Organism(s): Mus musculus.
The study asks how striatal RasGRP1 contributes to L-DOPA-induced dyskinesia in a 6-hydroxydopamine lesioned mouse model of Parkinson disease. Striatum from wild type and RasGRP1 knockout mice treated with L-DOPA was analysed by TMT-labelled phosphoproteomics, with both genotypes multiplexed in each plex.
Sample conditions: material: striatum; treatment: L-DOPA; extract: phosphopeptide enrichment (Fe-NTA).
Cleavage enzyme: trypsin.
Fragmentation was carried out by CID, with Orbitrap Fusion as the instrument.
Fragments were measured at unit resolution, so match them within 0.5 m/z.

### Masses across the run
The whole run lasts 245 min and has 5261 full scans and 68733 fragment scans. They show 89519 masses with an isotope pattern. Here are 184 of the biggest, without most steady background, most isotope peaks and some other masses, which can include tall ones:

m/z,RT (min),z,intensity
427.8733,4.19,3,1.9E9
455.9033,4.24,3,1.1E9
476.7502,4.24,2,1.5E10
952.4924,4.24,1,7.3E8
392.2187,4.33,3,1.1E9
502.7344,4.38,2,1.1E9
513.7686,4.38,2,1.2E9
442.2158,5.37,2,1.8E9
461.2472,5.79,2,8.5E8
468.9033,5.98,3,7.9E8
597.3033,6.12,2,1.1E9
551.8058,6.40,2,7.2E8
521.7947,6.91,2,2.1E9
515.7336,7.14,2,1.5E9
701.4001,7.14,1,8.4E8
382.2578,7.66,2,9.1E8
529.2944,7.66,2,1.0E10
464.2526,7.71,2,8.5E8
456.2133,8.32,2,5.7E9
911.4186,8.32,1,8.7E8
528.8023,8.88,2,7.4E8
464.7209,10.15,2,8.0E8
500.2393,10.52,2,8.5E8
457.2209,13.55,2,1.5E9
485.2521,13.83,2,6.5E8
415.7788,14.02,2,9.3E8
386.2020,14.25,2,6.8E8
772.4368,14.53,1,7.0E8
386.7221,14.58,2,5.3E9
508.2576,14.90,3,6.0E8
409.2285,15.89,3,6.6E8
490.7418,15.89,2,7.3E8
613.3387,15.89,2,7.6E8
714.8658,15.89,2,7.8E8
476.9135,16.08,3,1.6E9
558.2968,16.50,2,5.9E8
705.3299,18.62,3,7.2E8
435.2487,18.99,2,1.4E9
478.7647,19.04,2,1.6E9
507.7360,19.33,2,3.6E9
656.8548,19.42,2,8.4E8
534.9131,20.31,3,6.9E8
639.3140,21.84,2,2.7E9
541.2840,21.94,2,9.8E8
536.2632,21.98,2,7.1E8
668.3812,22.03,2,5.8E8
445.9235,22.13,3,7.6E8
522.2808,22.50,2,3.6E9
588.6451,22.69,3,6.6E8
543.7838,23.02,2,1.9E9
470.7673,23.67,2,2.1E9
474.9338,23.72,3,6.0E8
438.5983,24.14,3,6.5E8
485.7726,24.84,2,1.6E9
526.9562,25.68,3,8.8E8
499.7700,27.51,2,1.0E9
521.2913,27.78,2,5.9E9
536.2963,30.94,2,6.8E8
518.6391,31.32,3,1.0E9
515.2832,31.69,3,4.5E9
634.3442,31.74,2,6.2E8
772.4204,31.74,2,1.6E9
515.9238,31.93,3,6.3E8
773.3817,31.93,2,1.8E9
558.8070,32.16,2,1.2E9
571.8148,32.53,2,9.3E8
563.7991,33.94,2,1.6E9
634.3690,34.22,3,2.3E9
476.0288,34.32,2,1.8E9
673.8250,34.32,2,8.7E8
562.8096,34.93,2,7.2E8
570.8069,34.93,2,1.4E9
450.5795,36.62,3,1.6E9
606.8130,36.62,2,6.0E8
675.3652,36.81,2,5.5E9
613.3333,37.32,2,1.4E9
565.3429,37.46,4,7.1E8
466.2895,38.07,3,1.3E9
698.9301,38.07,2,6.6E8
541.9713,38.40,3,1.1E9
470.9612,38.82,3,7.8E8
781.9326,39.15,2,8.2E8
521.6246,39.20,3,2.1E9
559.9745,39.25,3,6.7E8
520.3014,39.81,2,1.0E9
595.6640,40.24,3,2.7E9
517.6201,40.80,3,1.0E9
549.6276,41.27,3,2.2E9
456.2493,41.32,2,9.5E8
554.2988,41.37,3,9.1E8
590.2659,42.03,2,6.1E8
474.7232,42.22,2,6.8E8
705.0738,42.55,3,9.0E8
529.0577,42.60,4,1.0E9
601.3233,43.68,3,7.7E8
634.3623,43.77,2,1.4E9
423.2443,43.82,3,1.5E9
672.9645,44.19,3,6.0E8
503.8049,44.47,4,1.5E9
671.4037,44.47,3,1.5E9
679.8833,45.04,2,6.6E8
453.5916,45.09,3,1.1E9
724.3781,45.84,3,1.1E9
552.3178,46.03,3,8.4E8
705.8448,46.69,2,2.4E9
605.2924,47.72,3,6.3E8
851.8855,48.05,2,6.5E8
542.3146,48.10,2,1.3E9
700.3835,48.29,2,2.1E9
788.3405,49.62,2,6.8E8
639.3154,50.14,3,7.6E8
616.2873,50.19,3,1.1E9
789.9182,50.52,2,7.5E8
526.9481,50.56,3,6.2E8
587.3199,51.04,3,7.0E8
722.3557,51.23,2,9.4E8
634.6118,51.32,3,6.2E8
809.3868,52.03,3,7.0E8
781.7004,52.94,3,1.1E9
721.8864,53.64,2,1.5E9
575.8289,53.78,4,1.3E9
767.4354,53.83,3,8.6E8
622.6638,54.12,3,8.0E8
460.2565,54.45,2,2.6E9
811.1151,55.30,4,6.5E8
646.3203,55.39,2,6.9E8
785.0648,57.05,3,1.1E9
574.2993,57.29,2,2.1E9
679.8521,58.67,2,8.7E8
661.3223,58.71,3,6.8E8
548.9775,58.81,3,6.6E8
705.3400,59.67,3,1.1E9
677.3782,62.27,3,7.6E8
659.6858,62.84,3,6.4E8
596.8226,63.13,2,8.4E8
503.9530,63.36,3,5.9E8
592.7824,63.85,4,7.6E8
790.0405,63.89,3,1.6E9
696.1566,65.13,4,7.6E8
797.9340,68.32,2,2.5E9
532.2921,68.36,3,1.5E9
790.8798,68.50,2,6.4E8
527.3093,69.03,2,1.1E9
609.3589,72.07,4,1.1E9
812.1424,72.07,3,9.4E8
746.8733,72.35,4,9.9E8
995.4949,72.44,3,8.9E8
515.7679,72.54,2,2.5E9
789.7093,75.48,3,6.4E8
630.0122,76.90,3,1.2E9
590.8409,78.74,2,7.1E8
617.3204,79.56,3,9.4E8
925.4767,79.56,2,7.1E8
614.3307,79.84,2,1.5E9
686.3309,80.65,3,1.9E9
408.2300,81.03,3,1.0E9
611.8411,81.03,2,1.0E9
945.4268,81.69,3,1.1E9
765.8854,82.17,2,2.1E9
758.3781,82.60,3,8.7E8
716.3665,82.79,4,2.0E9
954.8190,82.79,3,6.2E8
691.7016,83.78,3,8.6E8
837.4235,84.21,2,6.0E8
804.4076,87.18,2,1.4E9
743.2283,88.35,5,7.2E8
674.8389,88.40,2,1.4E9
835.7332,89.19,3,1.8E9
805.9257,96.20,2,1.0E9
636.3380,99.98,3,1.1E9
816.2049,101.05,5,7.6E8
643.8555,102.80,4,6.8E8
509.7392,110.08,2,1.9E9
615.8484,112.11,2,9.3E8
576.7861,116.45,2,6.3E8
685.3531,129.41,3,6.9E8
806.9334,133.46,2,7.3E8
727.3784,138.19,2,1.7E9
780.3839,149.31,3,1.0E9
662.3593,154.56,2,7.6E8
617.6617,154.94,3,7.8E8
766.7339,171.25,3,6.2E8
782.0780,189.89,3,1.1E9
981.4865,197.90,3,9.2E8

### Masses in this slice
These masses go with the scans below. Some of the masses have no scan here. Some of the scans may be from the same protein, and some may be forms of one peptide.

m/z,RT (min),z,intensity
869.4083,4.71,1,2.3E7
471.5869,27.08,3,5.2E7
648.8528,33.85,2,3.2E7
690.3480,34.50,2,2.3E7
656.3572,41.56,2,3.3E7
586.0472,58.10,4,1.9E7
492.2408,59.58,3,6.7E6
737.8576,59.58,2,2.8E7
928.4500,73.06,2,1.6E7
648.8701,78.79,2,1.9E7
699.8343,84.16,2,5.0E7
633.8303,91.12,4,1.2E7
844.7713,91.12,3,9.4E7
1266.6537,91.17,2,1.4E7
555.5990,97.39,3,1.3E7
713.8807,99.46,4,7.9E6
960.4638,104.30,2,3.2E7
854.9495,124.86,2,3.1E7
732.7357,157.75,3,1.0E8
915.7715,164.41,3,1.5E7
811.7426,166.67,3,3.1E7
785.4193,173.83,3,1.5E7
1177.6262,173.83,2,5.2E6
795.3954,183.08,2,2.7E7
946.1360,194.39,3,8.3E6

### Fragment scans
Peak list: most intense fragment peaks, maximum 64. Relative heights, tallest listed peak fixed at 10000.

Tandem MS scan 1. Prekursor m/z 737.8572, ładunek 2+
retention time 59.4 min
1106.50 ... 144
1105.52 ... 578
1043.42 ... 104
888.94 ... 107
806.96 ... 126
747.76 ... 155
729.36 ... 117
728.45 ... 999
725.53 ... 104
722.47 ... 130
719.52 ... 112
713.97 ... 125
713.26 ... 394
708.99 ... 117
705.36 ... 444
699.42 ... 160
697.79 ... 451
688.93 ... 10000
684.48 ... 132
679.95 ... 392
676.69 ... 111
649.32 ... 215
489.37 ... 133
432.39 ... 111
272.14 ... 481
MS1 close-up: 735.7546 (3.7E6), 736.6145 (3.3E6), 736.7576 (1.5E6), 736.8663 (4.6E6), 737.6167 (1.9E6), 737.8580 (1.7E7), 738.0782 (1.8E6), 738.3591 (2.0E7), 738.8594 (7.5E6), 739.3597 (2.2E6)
Peptide: [TMT6plex]-MAGPAAPPGGS[Phospho]PR
Assignment confidence: 0.90
From: Voltage-dependent P/Q-type calcium channel subunit alpha-1A (Cacna1a, P97445)
Assigned peaks: {"y2": 272.14, "y7-98": 649.32, "precursor-98^2+": 688.93, "b6": 728.45, "b11-98": 1105.52, "b11-98 iso1": 1106.50}

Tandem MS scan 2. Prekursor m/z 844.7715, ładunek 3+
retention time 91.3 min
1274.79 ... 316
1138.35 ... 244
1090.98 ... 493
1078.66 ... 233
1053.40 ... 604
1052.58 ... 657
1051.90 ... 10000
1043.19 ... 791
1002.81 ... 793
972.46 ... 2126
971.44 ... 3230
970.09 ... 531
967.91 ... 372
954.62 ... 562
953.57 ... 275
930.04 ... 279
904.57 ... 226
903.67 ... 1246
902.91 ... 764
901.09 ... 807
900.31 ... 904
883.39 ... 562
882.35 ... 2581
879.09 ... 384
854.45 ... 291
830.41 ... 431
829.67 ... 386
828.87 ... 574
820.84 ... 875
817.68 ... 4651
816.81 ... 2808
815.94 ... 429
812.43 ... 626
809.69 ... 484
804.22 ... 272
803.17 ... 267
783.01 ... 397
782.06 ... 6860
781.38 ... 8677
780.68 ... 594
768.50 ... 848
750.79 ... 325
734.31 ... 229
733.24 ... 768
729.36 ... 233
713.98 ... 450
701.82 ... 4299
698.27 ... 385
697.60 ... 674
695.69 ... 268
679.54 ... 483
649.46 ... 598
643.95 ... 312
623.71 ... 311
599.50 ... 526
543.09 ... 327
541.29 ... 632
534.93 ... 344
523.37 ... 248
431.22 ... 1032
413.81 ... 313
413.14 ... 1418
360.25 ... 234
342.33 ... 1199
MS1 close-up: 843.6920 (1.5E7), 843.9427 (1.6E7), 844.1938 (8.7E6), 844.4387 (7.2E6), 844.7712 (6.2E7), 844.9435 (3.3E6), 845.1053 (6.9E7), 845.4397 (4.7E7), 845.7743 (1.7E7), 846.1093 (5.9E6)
Peptide: [Acetyl]-SETAPAETAAPAPVEK[TMT6plex]S[Phospho]PAK[TMT6plex]
Assignment confidence: 0.99
From: Histone H1.5 (H1-5, P43276)
Assigned peaks: {"b3": 360.25, "b4-18": 413.14, "b4": 431.22, "y16^3+": 701.82, "y10^2+": 781.38, "y11^2+": 816.81, "b9-18": 882.35, "b9-18 iso1": 883.39, "b9": 900.31, "b10": 971.44, "b10 iso1": 972.46, "y16^2+": 1051.90}

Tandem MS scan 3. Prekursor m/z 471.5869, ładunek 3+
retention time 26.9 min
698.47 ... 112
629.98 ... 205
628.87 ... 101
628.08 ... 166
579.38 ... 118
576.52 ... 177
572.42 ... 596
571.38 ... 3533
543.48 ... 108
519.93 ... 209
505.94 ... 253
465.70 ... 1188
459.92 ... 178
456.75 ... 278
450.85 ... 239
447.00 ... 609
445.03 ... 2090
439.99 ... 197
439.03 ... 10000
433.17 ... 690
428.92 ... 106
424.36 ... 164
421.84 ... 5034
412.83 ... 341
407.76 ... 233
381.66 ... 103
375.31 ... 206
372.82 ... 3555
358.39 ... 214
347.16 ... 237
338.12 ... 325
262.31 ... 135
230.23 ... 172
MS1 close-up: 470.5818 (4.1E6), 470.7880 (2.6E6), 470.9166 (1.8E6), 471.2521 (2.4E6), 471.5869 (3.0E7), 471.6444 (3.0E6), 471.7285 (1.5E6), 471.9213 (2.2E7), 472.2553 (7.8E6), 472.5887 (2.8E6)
Peptide: [TMT6plex]-SLPTSRS[Phospho]LSR
Assignment confidence: 0.30
Competing matches: [TMT6plex]-SLPTS[Phospho]RSLSR (0.30); [TMT6plex]-S[Phospho]LPTSRSLSR (0.20); [TMT6plex]-SLPT[Phospho]SRSLSR (0.10)
The fragments leave the site open.
From: NK-tumor recognition protein (Nktr, P30415)
Assigned peaks, taking the likeliest candidate: {"y3": 375.31, "precursor-98^3+": 439.03, "precursor-18^3+": 465.70, "b7^2+": 519.93}

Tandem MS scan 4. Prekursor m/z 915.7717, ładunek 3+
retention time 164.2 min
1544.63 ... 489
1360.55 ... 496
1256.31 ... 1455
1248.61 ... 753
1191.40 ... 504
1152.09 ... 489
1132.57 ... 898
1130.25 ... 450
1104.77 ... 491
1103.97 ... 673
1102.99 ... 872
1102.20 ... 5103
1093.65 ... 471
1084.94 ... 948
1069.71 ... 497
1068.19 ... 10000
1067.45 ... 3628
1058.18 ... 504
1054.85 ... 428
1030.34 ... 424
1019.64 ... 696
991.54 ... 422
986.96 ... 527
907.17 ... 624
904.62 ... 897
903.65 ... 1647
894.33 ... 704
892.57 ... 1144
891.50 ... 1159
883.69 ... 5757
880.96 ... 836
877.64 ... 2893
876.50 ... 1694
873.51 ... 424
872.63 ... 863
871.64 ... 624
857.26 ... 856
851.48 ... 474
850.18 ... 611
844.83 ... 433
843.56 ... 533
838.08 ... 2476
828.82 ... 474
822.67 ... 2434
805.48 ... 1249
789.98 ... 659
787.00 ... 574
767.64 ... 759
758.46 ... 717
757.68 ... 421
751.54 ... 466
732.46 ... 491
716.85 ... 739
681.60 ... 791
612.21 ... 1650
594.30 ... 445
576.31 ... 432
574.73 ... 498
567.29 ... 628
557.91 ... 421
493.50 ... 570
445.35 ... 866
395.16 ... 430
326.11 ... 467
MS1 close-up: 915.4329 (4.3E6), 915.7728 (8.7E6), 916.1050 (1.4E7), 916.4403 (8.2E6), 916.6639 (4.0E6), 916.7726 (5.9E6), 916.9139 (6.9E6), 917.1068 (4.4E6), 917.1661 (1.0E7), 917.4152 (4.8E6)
Peptide: [TMT6plex]-DSLEETDIDIATEDK[TMT6plex]S[Phospho]PIDT
Assignment confidence: 0.95
From: Phosphodiesterase (Pde4b, B1AWC9)
Assigned peaks: {"y4": 445.35, "y5-18": 594.30, "y5": 612.21, "b13-18^2+": 822.67, "y6-98": 871.64, "y14-98^2+": 872.63, "a6": 876.50, "b7": 1019.64, "b15^2+": 1067.45, "b16-98^2+": 1102.20, "b8": 1132.57, "y19-98^2+": 1152.09, "b18^2+": 1256.31}

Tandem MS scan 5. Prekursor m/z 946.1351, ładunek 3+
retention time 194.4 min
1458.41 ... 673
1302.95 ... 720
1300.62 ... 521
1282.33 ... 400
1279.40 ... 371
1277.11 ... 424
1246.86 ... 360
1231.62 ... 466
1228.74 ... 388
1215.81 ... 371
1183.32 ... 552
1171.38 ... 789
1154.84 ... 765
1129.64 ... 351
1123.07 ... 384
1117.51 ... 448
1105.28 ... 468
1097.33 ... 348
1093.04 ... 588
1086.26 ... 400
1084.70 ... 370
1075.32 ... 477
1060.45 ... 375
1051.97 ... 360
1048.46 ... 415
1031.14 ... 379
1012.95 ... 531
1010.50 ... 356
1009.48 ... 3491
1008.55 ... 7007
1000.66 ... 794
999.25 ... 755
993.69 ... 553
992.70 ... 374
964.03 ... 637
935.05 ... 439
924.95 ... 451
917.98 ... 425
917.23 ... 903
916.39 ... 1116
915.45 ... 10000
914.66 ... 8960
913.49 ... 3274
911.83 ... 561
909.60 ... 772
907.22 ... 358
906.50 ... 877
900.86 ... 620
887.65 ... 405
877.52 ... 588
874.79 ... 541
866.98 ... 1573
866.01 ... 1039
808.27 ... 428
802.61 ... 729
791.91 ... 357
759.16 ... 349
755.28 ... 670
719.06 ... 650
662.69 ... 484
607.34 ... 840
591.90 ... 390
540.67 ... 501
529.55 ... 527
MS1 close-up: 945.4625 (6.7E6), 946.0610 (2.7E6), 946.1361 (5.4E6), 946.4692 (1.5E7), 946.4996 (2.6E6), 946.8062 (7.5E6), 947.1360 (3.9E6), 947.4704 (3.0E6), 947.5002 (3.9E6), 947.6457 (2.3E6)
Peptide: [TMT6plex]-WLPEGPVPQS[Phospho]PPASMYGSTGSLIR
Assignment confidence: 0.65
Competing matches: [TMT6plex]-WLPEGPVPQSPPASMYGSTGS[Phospho]LIR (0.10); [TMT6plex]-WLPEGPVPQSPPASMYGS[Phospho]TGSLIR (0.05); [TMT6plex]-WLPEGPVPQSPPAS[Phospho]MYGSTGSLIR (0.05); none of these (0.15)
The fragments leave the site open.
From: PH and SEC7 domain-containing protein 1 (Psd, Q5DTT2)
Assigned peaks, taking the likeliest candidate: {"b4": 755.28, "y17-98^2+": 866.01, "precursor-98^3+": 913.49, "y17^2+": 914.66, "y19-98^2+": 964.03, "b7": 1008.55, "b7 iso1": 1009.48, "y19^2+": 1012.95, "y11": 1171.38}

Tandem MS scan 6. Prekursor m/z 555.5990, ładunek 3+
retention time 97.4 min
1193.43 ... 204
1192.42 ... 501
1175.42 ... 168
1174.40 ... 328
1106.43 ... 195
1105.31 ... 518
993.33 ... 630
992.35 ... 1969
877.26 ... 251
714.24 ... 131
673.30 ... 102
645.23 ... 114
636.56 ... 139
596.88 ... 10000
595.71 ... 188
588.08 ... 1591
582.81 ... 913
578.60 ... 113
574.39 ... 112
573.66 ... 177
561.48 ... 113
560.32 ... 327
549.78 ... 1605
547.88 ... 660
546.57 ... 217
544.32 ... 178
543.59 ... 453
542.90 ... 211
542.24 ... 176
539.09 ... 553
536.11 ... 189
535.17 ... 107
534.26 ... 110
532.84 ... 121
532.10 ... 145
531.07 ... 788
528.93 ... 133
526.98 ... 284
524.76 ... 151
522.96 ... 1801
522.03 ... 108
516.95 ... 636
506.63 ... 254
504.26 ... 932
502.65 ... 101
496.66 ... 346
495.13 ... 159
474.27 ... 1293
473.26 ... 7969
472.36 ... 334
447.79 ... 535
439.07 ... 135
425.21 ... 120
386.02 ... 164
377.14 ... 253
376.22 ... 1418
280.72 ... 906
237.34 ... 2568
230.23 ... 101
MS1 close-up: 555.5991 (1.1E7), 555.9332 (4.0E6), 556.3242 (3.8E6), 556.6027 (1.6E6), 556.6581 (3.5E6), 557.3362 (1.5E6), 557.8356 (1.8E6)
Peptide: [TMT6plex]-S[Phospho]DSDYDLSPK[TMT6plex]
Assignment confidence: 0.55
Competing matches: [TMT6plex]-SDS[Phospho]DYDLSPK[TMT6plex] (0.40)
The fragments leave the site open.
From: Phosphodiesterase (Pde4b, B1AWC9)
Assigned peaks, taking the likeliest candidate: {"y2^2+": 237.34, "y3^2+": 280.72, "y1": 376.22, "y1 iso1": 377.14, "b6-98^2+": 447.79, "y2": 473.26, "y2 iso1": 474.27, "b6^2+": 496.66, "b7-98^2+": 504.26, "precursor-98^3+": 522.96, "b8-98^2+": 547.88, "precursor-18^3+": 549.78, "y3": 560.32, "y3 iso1": 561.48, "b8-18^2+ or b8-17^2+": 588.08, "b8^2+": 596.88, "b5": 877.26, "b6": 992.35, "b6 iso1": 993.33, "b7": 1105.31, "b7 iso1": 1106.43, "b8-18": 1174.40, "b8-18 iso1": 1175.42, "b8": 1192.42, "b8 iso1": 1193.43}

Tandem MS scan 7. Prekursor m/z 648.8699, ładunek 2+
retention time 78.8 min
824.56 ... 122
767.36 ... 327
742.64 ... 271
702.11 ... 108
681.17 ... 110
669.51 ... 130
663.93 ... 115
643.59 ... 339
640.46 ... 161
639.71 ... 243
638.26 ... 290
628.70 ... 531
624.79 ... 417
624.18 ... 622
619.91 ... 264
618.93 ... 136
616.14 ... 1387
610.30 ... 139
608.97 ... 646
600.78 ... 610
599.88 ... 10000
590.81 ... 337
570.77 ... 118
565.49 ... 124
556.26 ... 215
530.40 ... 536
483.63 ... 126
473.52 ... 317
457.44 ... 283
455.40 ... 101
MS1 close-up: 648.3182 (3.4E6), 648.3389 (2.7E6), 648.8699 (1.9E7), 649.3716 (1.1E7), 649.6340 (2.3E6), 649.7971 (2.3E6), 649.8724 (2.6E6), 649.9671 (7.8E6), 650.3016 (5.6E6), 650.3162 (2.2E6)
Peptide: [TMT6plex]-S[Phospho]ASVLGPK[TMT6plex]
Assignment confidence: 0.55
Competing matches: [TMT6plex]-SAS[Phospho]VLGPK[TMT6plex] (0.40)
The fragments leave the site open.
From: Voltage-dependent P/Q-type calcium channel subunit alpha-1A (Cacna1a, P97445)
Assigned peaks, taking the likeliest candidate: {"b3-98": 457.44, "y2": 473.52, "y3": 530.40, "b4-98": 556.26, "precursor-98^2+": 599.88, "y4": 643.59, "b5-98": 669.51, "y5": 742.64, "b5": 767.36}

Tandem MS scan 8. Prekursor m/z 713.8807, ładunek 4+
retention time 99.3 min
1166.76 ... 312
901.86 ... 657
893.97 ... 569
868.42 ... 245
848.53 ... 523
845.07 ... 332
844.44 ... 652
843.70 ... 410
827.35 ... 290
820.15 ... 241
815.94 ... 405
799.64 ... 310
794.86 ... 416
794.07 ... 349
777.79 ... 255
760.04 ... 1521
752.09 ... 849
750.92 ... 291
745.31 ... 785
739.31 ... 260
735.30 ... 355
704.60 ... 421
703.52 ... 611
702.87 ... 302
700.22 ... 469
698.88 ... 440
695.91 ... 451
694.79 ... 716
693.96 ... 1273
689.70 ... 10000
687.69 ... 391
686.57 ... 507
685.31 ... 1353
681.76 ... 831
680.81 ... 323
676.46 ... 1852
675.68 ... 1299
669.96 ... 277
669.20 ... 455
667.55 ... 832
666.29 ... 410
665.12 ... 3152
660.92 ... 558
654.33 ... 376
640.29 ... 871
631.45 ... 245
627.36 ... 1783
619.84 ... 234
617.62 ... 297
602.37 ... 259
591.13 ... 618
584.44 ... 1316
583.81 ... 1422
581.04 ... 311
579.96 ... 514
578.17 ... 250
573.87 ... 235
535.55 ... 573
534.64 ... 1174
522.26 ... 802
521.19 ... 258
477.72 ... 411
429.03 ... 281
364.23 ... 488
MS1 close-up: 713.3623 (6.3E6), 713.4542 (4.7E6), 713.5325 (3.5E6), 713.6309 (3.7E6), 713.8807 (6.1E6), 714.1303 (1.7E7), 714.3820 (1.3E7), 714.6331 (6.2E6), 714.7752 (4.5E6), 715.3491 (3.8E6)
Peptide: [TMT6plex]-AK[TMT6plex]S[Phospho]ELVLAPAPAPAATHS[Phospho]PLHR
Assignment confidence: 0.85
Competing matches: [TMT6plex]-AK[TMT6plex]S[Phospho]ELVLAPAPAPAAT[Phospho]HSPLHR (0.15)
The fragments leave the site open.
From: Sphingosine kinase 2 (Sphk2, Q9JIA7)
Assigned peaks, taking the likeliest candidate: {"b3-98^2+": 364.23, "y4": 522.26, "b6^2+ or y10^2+": 583.81, "b8-98^2+": 627.36, "b7^2+ or b2-18": 640.29, "y13-98^2+": 654.33, "b9-98^2+": 675.68, "precursor-98^4+": 689.70, "y14^2+": 752.09}

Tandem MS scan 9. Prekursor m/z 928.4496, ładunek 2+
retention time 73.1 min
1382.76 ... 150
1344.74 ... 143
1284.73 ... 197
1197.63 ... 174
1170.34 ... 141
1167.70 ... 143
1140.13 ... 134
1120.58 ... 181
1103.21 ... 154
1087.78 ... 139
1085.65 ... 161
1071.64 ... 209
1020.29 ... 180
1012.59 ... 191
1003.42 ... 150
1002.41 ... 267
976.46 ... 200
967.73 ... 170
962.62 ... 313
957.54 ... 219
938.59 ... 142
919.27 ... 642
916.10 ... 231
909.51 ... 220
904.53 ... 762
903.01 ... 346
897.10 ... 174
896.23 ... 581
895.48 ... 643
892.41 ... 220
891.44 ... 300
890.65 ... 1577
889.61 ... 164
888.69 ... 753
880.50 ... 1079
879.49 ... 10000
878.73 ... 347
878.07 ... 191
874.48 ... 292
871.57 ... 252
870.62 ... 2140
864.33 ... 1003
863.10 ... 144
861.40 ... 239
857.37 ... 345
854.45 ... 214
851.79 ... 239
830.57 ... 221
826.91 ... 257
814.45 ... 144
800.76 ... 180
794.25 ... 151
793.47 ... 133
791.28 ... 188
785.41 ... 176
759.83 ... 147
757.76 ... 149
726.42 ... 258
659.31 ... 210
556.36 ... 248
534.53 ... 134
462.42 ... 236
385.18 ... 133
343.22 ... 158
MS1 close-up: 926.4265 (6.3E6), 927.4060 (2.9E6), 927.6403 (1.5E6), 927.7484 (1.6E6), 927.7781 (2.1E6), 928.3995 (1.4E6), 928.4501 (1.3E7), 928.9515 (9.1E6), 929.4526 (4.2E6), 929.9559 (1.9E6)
Peptide: [TMT6plex]-LMHSSS[Phospho]LNNTSISR
Assignment confidence: 0.75
Competing matches: [TMT6plex]-LMHS[Phospho]SSLNNTSISR (0.05); none of these (0.20)
The fragments leave the site open.
From: Phosphodiesterase (Pde4b, B1AWC9), if the peptide is right
Assigned peaks, taking the likeliest candidate: {"y4": 462.42, "y6-18": 659.31, "b6-98": 854.45, "precursor-98^2+": 879.49, "y8": 904.53, "y9": 1071.64, "y12-98": 1284.73}

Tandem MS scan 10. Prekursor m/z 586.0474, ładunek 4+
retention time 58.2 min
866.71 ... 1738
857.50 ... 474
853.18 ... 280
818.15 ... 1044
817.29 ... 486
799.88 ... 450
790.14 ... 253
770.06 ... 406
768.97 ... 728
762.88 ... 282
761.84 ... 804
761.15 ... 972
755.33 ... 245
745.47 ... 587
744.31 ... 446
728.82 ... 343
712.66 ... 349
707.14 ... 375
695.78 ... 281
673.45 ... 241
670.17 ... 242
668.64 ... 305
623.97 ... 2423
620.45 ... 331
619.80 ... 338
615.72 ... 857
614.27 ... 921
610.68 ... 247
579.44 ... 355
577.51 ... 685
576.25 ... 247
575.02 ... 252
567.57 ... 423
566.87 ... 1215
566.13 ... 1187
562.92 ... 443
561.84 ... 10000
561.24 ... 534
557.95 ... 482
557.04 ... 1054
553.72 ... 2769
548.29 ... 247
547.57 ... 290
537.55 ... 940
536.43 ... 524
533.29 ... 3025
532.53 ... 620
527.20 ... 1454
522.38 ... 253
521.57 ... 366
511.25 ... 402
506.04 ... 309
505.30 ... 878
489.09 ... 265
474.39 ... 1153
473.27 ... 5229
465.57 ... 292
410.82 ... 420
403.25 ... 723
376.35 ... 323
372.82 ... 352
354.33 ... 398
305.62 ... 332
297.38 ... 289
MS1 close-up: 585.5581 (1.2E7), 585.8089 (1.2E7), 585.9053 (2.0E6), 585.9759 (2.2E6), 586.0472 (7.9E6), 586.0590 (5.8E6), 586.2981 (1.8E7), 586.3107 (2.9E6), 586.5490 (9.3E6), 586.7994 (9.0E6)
Peptide: [TMT6plex]-RHS[Phospho]DFC[Carbamidomethyl]GPSPAPLHPK[TMT6plex]
Assignment confidence: 0.95
From: Isoform 2 of MAP/microtubule affinity-regulating kinase 4 (Mark4, Q8CIP4-2) (or a close relative)
Assigned peaks: {"y1": 376.35, "y2": 473.27, "y2 iso1": 474.39, "b2-18": 505.30, "b6^2+": 557.04, "precursor-98^4+": 561.84, "y10^2+": 615.72, "b12-98^2+ or b11^2+": 761.15, "b13^2+": 866.71}

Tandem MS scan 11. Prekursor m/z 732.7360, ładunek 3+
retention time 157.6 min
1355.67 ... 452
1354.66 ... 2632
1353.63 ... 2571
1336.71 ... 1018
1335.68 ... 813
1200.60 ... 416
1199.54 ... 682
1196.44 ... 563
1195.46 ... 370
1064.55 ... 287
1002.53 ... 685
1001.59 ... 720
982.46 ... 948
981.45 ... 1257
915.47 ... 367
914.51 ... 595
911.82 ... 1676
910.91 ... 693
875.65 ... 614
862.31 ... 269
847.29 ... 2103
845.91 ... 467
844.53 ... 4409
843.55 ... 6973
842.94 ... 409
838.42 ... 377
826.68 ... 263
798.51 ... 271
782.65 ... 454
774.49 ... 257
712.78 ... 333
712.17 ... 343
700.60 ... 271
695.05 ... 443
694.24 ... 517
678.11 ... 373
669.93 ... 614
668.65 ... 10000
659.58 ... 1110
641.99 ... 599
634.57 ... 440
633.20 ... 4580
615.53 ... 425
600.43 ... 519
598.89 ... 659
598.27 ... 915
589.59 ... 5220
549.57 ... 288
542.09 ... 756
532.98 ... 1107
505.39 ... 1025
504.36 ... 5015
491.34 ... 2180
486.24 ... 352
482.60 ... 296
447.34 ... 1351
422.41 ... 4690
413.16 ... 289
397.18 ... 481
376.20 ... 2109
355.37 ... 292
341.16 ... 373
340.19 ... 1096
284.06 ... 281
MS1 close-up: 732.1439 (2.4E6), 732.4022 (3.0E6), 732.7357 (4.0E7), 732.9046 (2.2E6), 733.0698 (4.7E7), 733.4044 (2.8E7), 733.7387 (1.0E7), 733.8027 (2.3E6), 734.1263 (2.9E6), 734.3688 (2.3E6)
Peptide: [TMT6plex]-SLSS[Phospho]PTVTLSAPLEGAK[TMT6plex]
Assignment confidence: 0.70
Competing matches: [TMT6plex]-SLS[Phospho]SPTVTLSAPLEGAK[TMT6plex] (0.15); [TMT6plex]-SLSSPT[Phospho]VTLSAPLEGAK[TMT6plex] (0.05); [TMT6plex]-S[Phospho]LSSPTVTLSAPLEGAK[TMT6plex] (0.05)
The fragments leave the site open.
From: E3 ubiquitin-protein ligase NEDD4-like (Nedd4l, Q8CFI0)
Assigned peaks, taking the likeliest candidate: {"y1": 376.20, "y6^2+": 422.41, "y2": 447.34, "b7^2+": 491.34, "y3": 504.36, "y3 iso1": 505.39, "b8-18^2+": 532.98, "b9-18^2+": 589.59, "b9^2+": 598.27, "y4 or b10-18^2+": 633.20, "b10^2+": 641.99, "b11-18^2+": 668.65, "b13^2+": 782.65, "b15-98^2+": 826.68, "y6": 843.55, "y6 iso1": 844.53, "b14^2+": 847.29, "b16^2+": 910.91, "y7": 914.51, "y7 iso1": 915.47, "b7": 981.45, "b7 iso1": 982.46, "y8": 1001.59, "b8-18": 1064.55, "b9": 1195.46, "b11-18": 1335.68, "b11": 1353.63, "b11 iso1": 1354.66}

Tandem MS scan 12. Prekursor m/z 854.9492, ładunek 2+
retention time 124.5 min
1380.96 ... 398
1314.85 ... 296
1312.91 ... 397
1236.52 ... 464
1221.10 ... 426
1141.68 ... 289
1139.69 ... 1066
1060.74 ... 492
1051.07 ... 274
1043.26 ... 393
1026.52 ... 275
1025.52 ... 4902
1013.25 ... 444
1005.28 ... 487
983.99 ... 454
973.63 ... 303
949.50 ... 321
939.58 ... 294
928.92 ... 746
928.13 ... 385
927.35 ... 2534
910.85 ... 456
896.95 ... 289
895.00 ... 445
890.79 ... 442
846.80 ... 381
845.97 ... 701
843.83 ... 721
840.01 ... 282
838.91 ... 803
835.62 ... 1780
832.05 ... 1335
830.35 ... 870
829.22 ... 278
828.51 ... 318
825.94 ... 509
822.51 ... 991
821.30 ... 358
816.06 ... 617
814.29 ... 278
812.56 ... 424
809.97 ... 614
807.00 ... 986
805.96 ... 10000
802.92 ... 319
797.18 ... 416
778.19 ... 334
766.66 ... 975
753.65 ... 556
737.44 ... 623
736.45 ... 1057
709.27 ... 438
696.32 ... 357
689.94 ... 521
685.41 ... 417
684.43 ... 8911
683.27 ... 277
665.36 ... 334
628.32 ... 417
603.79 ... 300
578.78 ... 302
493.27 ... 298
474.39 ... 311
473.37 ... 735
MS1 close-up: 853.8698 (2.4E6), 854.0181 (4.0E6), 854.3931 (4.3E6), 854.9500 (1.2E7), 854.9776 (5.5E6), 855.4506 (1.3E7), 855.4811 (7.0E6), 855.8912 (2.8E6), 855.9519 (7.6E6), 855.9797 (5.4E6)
Peptide: [TMT6plex]-S[Phospho]LSELADPNPK[TMT6plex]
Assignment confidence: 0.65
Competing matches: [TMT6plex]-SLS[Phospho]ELADPNPK[TMT6plex] (0.30)
The fragments leave the site open.
From: PH and SEC7 domain-containing protein 1 (Psd, Q5DTT2)
Assigned peaks, taking the likeliest candidate: {"y2": 473.37, "y2 iso1": 474.39, "b4-98": 628.32, "y4": 684.43, "y4 iso1": 685.41, "precursor-98^2+": 805.96, "b6-98": 812.56, "b7-98": 927.35, "b7": 1025.52, "b7 iso1": 1026.52, "b9": 1236.52, "y10": 1312.91}

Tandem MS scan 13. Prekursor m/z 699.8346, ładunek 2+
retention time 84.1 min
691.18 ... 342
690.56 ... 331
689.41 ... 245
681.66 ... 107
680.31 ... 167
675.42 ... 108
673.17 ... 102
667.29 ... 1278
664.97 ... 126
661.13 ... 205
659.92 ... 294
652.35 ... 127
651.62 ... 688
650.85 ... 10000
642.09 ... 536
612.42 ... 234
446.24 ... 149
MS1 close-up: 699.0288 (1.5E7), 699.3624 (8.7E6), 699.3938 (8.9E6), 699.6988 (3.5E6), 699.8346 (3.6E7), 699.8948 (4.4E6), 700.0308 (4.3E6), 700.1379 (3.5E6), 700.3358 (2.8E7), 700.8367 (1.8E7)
Peptide: [TMT6plex]-ESPS[Phospho]WVTQR
Assignment confidence: 0.65
Competing matches: [TMT6plex]-ES[Phospho]PSWVTQR (0.20); none of these (0.15)
The fragments leave the site open.
From: Voltage-dependent P/Q-type calcium channel subunit alpha-1A (Cacna1a, P97445)
Assigned peaks, taking the likeliest candidate: {"b4-98": 612.42, "precursor-98^2+": 650.85, "y5": 689.41}

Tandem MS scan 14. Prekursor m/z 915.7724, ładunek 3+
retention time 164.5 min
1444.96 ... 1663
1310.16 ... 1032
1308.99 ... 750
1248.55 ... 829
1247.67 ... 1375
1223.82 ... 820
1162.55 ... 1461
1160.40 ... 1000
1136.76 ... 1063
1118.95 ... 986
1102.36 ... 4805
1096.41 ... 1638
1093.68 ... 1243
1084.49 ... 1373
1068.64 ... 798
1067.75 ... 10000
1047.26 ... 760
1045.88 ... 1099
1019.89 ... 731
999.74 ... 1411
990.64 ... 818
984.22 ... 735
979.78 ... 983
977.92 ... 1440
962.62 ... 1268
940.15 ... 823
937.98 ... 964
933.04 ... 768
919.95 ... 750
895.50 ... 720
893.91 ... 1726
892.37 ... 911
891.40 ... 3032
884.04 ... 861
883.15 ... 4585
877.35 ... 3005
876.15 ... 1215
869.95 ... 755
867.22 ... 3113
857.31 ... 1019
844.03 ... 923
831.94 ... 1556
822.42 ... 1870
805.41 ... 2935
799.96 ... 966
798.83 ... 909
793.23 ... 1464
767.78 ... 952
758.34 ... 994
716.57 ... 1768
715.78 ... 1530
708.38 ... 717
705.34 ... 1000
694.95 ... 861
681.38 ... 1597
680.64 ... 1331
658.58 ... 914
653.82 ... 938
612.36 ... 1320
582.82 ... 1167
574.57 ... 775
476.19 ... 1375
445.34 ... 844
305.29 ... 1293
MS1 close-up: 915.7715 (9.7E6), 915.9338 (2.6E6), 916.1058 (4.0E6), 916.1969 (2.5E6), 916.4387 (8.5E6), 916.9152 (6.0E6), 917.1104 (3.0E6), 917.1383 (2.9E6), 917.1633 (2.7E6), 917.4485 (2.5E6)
Same precursor as scan 4 and at about the same time. The peaks in common include scan 4's b15^2+, y4 and y5.
Peptide: [TMT6plex]-DSLEETDIDIATEDK[TMT6plex]S[Phospho]PIDT
Assignment confidence: 0.85
Competing matches: none of these (0.15)
From: Phosphodiesterase (Pde4b, B1AWC9)
Assigned peaks: {"y4": 445.34, "y5": 612.36, "b11^2+": 716.57, "b13-18^2+": 822.42, "precursor-98^3+": 883.15, "b15^2+": 1067.75, "y7": 1084.49, "b16-98^2+": 1102.36, "b9": 1247.67, "b9 iso1": 1248.55}

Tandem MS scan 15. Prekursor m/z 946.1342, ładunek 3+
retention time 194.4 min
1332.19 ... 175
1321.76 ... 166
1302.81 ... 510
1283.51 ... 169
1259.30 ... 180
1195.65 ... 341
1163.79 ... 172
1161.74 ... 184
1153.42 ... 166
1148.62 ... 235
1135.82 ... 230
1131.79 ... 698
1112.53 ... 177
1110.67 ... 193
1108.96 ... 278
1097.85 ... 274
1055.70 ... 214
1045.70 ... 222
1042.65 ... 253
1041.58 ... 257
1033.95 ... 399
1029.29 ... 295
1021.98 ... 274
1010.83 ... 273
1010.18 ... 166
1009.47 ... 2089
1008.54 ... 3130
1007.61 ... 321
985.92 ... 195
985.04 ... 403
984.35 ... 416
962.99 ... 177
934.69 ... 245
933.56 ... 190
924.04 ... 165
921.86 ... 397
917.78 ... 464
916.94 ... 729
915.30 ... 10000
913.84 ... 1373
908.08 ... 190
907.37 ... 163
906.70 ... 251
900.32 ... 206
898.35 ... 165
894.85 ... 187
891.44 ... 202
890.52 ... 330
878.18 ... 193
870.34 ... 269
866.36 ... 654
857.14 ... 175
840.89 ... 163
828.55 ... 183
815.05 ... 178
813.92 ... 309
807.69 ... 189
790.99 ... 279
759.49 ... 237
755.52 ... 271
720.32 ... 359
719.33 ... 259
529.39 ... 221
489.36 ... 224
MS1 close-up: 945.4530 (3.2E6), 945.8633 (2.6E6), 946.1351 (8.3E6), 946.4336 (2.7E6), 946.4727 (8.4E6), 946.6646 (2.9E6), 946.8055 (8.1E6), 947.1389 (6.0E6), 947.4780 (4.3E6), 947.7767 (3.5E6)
Peptide: [TMT6plex]-WLPEGPVPQSPPASMYGSTGS[Phospho]LIR
Assignment confidence: 0.30
Competing matches: [TMT6plex]-WLPEGPVPQSPPASMYGS[Phospho]TGSLIR (0.30); [TMT6plex]-WLPEGPVPQSPPASMYGST[Phospho]GSLIR (0.20); none of these (0.20)
The fragments leave the site open.
From: PH and SEC7 domain-containing protein 1 (Psd, Q5DTT2), if the peptide is right
Assigned peaks, taking the likeliest candidate: {"b2": 529.39, "b4": 755.52, "y8": 870.34, "precursor-98^3+": 913.84, "y17^2+": 915.30, "b7": 1008.54, "b7 iso1": 1009.47, "y20^2+": 1041.58, "b10-18": 1302.81, "y13-98": 1321.76}

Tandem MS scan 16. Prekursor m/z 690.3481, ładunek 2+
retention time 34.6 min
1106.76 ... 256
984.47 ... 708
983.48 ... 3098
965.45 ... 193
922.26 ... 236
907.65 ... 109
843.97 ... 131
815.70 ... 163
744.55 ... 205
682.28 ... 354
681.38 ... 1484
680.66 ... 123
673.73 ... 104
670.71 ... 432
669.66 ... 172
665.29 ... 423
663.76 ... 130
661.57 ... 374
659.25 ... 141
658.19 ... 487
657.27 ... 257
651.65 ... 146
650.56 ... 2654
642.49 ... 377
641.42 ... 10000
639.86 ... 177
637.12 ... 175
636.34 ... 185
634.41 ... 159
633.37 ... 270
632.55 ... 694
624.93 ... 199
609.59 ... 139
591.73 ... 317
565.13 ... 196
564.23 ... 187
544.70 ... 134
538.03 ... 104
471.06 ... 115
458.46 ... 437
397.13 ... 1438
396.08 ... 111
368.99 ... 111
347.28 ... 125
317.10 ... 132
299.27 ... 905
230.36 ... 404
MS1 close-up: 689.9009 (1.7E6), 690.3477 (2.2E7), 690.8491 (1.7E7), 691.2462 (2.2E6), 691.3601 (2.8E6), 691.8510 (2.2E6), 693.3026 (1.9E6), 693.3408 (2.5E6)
Peptide: [TMT6plex]-S[Phospho]PAASQAPVSR
Assignment confidence: 0.99
From: Phosphodiesterase (Pde4b, B1AWC9)
Assigned peaks: {"b1": 397.13, "y4": 458.46, "precursor-98^2+": 641.42, "y6": 657.27, "precursor-18^2+": 681.38, "y7": 744.55, "b7": 922.26, "y10": 983.48, "y10 iso1": 984.47}

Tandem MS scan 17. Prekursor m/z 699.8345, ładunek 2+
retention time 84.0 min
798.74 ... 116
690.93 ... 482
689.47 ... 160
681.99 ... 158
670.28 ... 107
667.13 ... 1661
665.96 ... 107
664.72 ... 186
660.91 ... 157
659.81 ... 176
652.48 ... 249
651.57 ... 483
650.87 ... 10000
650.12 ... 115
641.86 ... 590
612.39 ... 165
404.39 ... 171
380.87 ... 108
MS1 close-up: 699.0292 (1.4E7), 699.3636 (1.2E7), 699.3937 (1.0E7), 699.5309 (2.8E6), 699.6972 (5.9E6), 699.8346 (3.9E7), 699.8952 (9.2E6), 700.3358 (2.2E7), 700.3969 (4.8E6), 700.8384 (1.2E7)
Peptide: [TMT6plex]-ES[Phospho]PSWVTQR
Assignment confidence: 0.70
Competing matches: [TMT6plex]-ESPS[Phospho]WVTQR (0.20)
The fragments leave the site open.
From: Voltage-dependent P/Q-type calcium channel subunit alpha-1A (Cacna1a, P97445)
Assigned peaks, taking the likeliest candidate: {"b4-98": 612.39, "precursor-98^2+": 650.87, "precursor-18^2+": 690.93}

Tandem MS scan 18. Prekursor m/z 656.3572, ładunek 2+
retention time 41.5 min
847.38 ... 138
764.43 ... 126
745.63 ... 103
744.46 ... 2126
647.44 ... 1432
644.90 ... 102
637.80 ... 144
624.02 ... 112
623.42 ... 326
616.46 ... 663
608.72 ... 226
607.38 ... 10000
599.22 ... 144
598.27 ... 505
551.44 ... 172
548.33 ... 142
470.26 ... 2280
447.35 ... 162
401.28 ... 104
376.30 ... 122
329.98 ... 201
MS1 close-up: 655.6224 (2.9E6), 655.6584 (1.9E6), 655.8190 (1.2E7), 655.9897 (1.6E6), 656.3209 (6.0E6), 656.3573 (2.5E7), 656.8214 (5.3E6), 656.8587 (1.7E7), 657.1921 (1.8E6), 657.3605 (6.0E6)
Peptide: [TMT6plex]-GNS[Phospho]PVTAK[TMT6plex]
Assignment confidence: 0.99
From: p21-activated protein kinase-interacting protein 1 (Pak1ip1, Q9DCE5)
Assigned peaks: {"y1": 376.30, "y2": 447.35, "b3-98": 470.26, "precursor-98^2+": 607.38, "y4": 647.44, "y5": 744.46, "y5 iso1": 745.63}

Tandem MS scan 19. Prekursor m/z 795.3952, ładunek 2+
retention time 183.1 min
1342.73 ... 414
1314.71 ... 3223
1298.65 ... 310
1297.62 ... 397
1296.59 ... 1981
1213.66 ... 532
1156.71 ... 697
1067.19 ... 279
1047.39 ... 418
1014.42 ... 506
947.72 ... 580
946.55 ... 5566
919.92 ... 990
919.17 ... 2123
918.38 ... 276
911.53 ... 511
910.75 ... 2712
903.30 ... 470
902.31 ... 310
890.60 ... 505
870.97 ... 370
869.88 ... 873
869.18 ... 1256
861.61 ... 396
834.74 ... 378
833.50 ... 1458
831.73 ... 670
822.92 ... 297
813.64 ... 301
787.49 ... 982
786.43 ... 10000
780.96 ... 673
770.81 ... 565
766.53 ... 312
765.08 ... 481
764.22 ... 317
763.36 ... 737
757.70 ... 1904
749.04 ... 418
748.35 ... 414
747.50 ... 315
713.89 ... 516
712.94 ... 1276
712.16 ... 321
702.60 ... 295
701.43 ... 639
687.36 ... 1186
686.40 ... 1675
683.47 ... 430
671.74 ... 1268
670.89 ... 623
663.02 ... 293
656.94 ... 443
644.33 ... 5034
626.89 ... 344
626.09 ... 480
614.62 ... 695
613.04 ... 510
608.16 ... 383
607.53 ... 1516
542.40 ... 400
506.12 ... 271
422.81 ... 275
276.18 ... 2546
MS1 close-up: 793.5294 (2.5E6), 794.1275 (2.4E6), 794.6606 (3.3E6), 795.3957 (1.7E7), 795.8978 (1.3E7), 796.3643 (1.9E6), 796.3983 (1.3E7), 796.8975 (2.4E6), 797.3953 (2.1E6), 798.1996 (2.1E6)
Peptide: [TMT6plex]-ES[Phospho]PPLLPLGTPC[Carbamidomethyl]
Assignment confidence: 0.99
From: G-protein coupled receptor 37-like 1 (Gpr37l1, Q99JG2)
Assigned peaks: {"y2": 276.18, "y6": 644.33, "precursor-18^2+": 786.43, "b5": 833.50, "b6": 946.55, "b6 iso1": 947.72, "b8": 1156.71, "b10": 1314.71}

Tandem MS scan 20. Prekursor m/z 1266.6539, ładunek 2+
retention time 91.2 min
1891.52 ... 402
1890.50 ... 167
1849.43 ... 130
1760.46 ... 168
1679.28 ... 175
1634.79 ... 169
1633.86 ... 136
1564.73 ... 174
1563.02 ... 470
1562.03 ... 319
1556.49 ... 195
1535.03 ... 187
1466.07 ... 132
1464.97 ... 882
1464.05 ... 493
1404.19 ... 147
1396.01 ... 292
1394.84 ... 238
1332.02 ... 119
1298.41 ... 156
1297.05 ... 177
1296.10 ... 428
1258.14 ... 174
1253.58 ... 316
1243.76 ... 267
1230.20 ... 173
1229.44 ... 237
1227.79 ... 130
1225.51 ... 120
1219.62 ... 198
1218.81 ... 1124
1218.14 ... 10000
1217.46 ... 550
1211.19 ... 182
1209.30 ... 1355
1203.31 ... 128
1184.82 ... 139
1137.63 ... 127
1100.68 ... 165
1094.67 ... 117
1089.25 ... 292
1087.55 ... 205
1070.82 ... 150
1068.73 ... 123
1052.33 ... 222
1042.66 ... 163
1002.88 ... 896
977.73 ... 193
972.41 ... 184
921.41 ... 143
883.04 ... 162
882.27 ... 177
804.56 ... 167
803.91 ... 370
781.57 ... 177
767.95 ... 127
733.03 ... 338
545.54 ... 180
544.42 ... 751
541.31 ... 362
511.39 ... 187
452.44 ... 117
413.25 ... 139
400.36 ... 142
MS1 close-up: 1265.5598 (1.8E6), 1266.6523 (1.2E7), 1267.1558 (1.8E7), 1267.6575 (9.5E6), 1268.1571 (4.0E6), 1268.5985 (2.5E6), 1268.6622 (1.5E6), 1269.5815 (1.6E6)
Peptide: [Acetyl]-SETAPAETAAPAPVEK[TMT6plex]S[Phospho]PAK[TMT6plex]
Assignment confidence: 0.99
From: Histone H1.5 (H1-5, P43276)
Assigned peaks: {"y3": 544.42, "y3 iso1": 545.54, "y12-98^2+": 803.91, "y16-98^2+": 1002.88, "y17^2+": 1087.55, "precursor-98^2+": 1218.14, "b13-18": 1218.81, "b13-18 iso1": 1219.62, "y8-98": 1296.10, "y10-98": 1464.05, "y9": 1464.97, "y9 iso1": 1466.07, "y11-98": 1535.03, "y10": 1562.03}

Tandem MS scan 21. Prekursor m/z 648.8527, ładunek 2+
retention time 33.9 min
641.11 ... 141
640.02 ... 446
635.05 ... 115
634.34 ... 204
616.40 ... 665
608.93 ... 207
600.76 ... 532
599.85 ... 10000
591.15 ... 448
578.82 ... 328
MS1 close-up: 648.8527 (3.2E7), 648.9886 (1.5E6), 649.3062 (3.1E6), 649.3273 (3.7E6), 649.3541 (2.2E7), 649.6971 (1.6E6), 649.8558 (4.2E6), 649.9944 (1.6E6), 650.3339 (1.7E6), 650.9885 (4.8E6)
Peptide: [TMT6plex]-IRS[Phospho]QTNLR
Assignment confidence: 0.40
Competing matches: [TMT6plex]-IRSQT[Phospho]NLR (0.20); none of these (0.40)
The fragments leave the site open.
From: Isoform 2 of MAP/microtubule affinity-regulating kinase 4 (Mark4, Q8CIP4-2), if the peptide is right
Assigned peaks, taking the likeliest candidate: {"precursor-98^2+": 599.85, "precursor-18^2+": 640.02}

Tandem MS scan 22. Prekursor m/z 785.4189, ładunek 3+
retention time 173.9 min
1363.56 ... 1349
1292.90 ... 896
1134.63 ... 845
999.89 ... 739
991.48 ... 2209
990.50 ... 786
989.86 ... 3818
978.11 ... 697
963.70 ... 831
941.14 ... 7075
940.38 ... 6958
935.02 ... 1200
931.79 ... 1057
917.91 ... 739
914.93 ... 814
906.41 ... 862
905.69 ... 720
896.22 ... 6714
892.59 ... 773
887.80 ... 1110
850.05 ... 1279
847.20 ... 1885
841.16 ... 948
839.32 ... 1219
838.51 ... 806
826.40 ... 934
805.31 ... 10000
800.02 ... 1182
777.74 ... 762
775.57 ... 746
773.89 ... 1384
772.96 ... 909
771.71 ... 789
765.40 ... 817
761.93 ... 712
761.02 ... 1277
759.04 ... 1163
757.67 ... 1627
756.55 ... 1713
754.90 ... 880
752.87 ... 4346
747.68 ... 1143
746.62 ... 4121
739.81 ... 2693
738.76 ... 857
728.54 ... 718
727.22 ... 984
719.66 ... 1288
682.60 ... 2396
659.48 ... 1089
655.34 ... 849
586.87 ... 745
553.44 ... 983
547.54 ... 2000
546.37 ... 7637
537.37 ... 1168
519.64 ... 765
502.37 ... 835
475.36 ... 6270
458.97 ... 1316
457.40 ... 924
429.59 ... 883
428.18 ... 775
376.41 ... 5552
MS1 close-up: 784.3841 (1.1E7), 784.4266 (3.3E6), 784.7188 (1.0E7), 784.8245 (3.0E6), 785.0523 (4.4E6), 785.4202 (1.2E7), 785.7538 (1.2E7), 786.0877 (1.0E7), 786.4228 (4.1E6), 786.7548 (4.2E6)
Peptide: [TMT6plex]-EVAEVS[Phospho]PLSAANMSIAVK[TMT6plex]
Assignment confidence: 0.95
From: Voltage-dependent P/Q-type calcium channel subunit alpha-1A (Cacna1a, P97445)
Assigned peaks: {"y1": 376.41, "y2-18": 457.40, "y2": 475.36, "y3": 546.37, "y3 iso1": 547.54, "y4": 659.48, "b11^2+": 682.60, "y5-18": 728.54, "b12^2+": 739.81, "y5": 746.62, "y5 iso1": 747.68, "precursor-98^3+": 752.87, "b13^2+": 805.31, "b6-98": 826.40, "b15-18^2+": 896.22, "b6-18": 906.41, "b16^2+": 940.38, "b17^2+": 989.86, "y7": 991.48, "b8": 1134.63, "b11": 1363.56}

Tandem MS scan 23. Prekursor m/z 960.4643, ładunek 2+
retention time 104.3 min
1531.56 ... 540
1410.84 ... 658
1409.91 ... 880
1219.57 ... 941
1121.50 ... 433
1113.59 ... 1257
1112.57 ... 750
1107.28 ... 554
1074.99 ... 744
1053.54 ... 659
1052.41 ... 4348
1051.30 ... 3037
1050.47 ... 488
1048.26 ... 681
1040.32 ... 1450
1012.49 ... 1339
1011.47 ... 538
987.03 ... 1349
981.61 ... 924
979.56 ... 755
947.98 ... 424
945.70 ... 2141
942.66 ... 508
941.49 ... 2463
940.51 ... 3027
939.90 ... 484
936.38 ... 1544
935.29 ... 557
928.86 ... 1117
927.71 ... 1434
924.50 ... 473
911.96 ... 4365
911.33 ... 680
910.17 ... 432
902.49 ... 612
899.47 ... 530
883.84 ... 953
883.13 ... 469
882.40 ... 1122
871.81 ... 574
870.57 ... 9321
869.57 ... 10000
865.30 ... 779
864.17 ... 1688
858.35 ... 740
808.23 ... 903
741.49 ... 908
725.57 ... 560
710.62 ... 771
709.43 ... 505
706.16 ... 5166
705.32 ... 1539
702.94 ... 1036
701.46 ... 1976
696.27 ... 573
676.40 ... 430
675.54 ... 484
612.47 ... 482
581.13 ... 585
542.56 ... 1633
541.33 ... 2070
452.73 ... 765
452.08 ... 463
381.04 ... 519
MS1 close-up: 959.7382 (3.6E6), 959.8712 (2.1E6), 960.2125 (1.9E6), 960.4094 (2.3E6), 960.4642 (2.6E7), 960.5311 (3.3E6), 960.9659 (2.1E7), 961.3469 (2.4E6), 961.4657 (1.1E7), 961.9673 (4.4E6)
Peptide: [Acetyl]-S[Phospho]ETAPAETAAPAPVEK[TMT6plex]
Assignment confidence: 0.75
Competing matches: [Acetyl]-SET[Phospho]APAETAAPAPVEK[TMT6plex] (0.20)
The fragments leave the site open.
From: Histone H1.5 (H1-5, P43276)
Assigned peaks, taking the likeliest candidate: {"b6-98": 581.13, "y4": 701.46, "y12^2+": 705.32, "b7": 808.23, "y6": 869.57, "b9-98": 882.40, "precursor-98^2+": 911.96, "y7": 940.51, "y8": 1011.47, "b11-98": 1050.47, "b10": 1051.30, "y9": 1112.57, "b12-98": 1121.50, "b12": 1219.57, "y12": 1409.91, "y12 iso1": 1410.84}

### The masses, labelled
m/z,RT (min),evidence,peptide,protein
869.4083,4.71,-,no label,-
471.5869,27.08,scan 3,[TMT6plex]-SLPTSRS[Phospho]LSR (site uncertain),Nktr
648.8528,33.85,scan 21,[TMT6plex]-IRS[Phospho]QTNLR (only a guess),"Mark4, if the peptide is right"
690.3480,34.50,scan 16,[TMT6plex]-S[Phospho]PAASQAPVSR,Pde4b
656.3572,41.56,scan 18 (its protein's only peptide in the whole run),[TMT6plex]-GNS[Phospho]PVTAK[TMT6plex],Pak1ip1 (rests on one peptide)
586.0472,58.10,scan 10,[TMT6plex]-RHS[Phospho]DFC[Carbamidomethyl]GPSPAPLHPK[TMT6plex],Mark4 (or a close relative)
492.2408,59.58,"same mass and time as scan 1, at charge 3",[TMT6plex]-MAGPAAPPGGS[Phospho]PR,Cacna1a
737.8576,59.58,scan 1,[TMT6plex]-MAGPAAPPGGS[Phospho]PR,Cacna1a
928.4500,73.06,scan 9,[TMT6plex]-LMHSSS[Phospho]LNNTSISR (uncertain),"Pde4b, if the peptide is right"
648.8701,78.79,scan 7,[TMT6plex]-S[Phospho]ASVLGPK[TMT6plex] (site uncertain),Cacna1a
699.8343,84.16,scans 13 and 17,[TMT6plex]-ES[Phospho]PSWVTQR (site uncertain),Cacna1a
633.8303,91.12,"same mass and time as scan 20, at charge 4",[Acetyl]-SETAPAETAAPAPVEK[TMT6plex]S[Phospho]PAK[TMT6plex],H1-5
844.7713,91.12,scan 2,[Acetyl]-SETAPAETAAPAPVEK[TMT6plex]S[Phospho]PAK[TMT6plex],H1-5
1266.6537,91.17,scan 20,[Acetyl]-SETAPAETAAPAPVEK[TMT6plex]S[Phospho]PAK[TMT6plex],H1-5
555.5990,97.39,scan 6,[TMT6plex]-S[Phospho]DSDYDLSPK[TMT6plex] (site uncertain),Pde4b
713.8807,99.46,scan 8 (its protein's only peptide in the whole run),[TMT6plex]-AK[TMT6plex]S[Phospho]ELVLAPAPAPAATHS[Phospho]PLHR (site uncertain),Sphk2 (rests on one peptide)
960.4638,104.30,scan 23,[Acetyl]-S[Phospho]ETAPAETAAPAPVEK[TMT6plex] (site uncertain),H1-5
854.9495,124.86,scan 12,[TMT6plex]-S[Phospho]LSELADPNPK[TMT6plex] (site uncertain),Psd
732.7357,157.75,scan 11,[TMT6plex]-SLSS[Phospho]PTVTLSAPLEGAK[TMT6plex] (site uncertain),Nedd4l
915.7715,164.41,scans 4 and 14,[TMT6plex]-DSLEETDIDIATEDK[TMT6plex]S[Phospho]PIDT,Pde4b
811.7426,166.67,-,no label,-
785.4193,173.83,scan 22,[TMT6plex]-EVAEVS[Phospho]PLSAANMSIAVK[TMT6plex],Cacna1a
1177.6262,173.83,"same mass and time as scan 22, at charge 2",[TMT6plex]-EVAEVS[Phospho]PLSAANMSIAVK[TMT6plex],Cacna1a
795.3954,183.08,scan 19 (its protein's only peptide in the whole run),[TMT6plex]-ES[Phospho]PPLLPLGTPC[Carbamidomethyl],Gpr37l1 (rests on one peptide)
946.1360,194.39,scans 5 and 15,[TMT6plex]-WLPEGPVPQS[Phospho]PPASMYGSTGSLIR (site uncertain),Psd

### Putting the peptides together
- Scans 1, 7, 13, 17 and 22: 4 peptides of Voltage-dependent P/Q-type calcium channel subunit alpha-1A (Cacna1a, P97445). These scans cover residues 747-764, 1978-1986, 2076-2083 and 2263-2275 of its 2368 residues.
- Scans 2, 20 and 23: 2 peptides of Histone H1.5 (H1-5, P43276). These scans cover residues 2-21 of its 223 residues.
- Scans 4, 6, 14 and 16: 3 peptides of Phosphodiesterase (Pde4b, B1AWC9). These scans cover residues 138-147, 197-207 and 717-736 of its 736 residues. Scan 9 may belong here too.
- Scans 5 and 12: 2 peptides of PH and SEC7 domain-containing protein 1 (Psd, Q5DTT2). These scans cover residues 25-48 and 720-730 of its 1024 residues. Scan 15 may belong here too.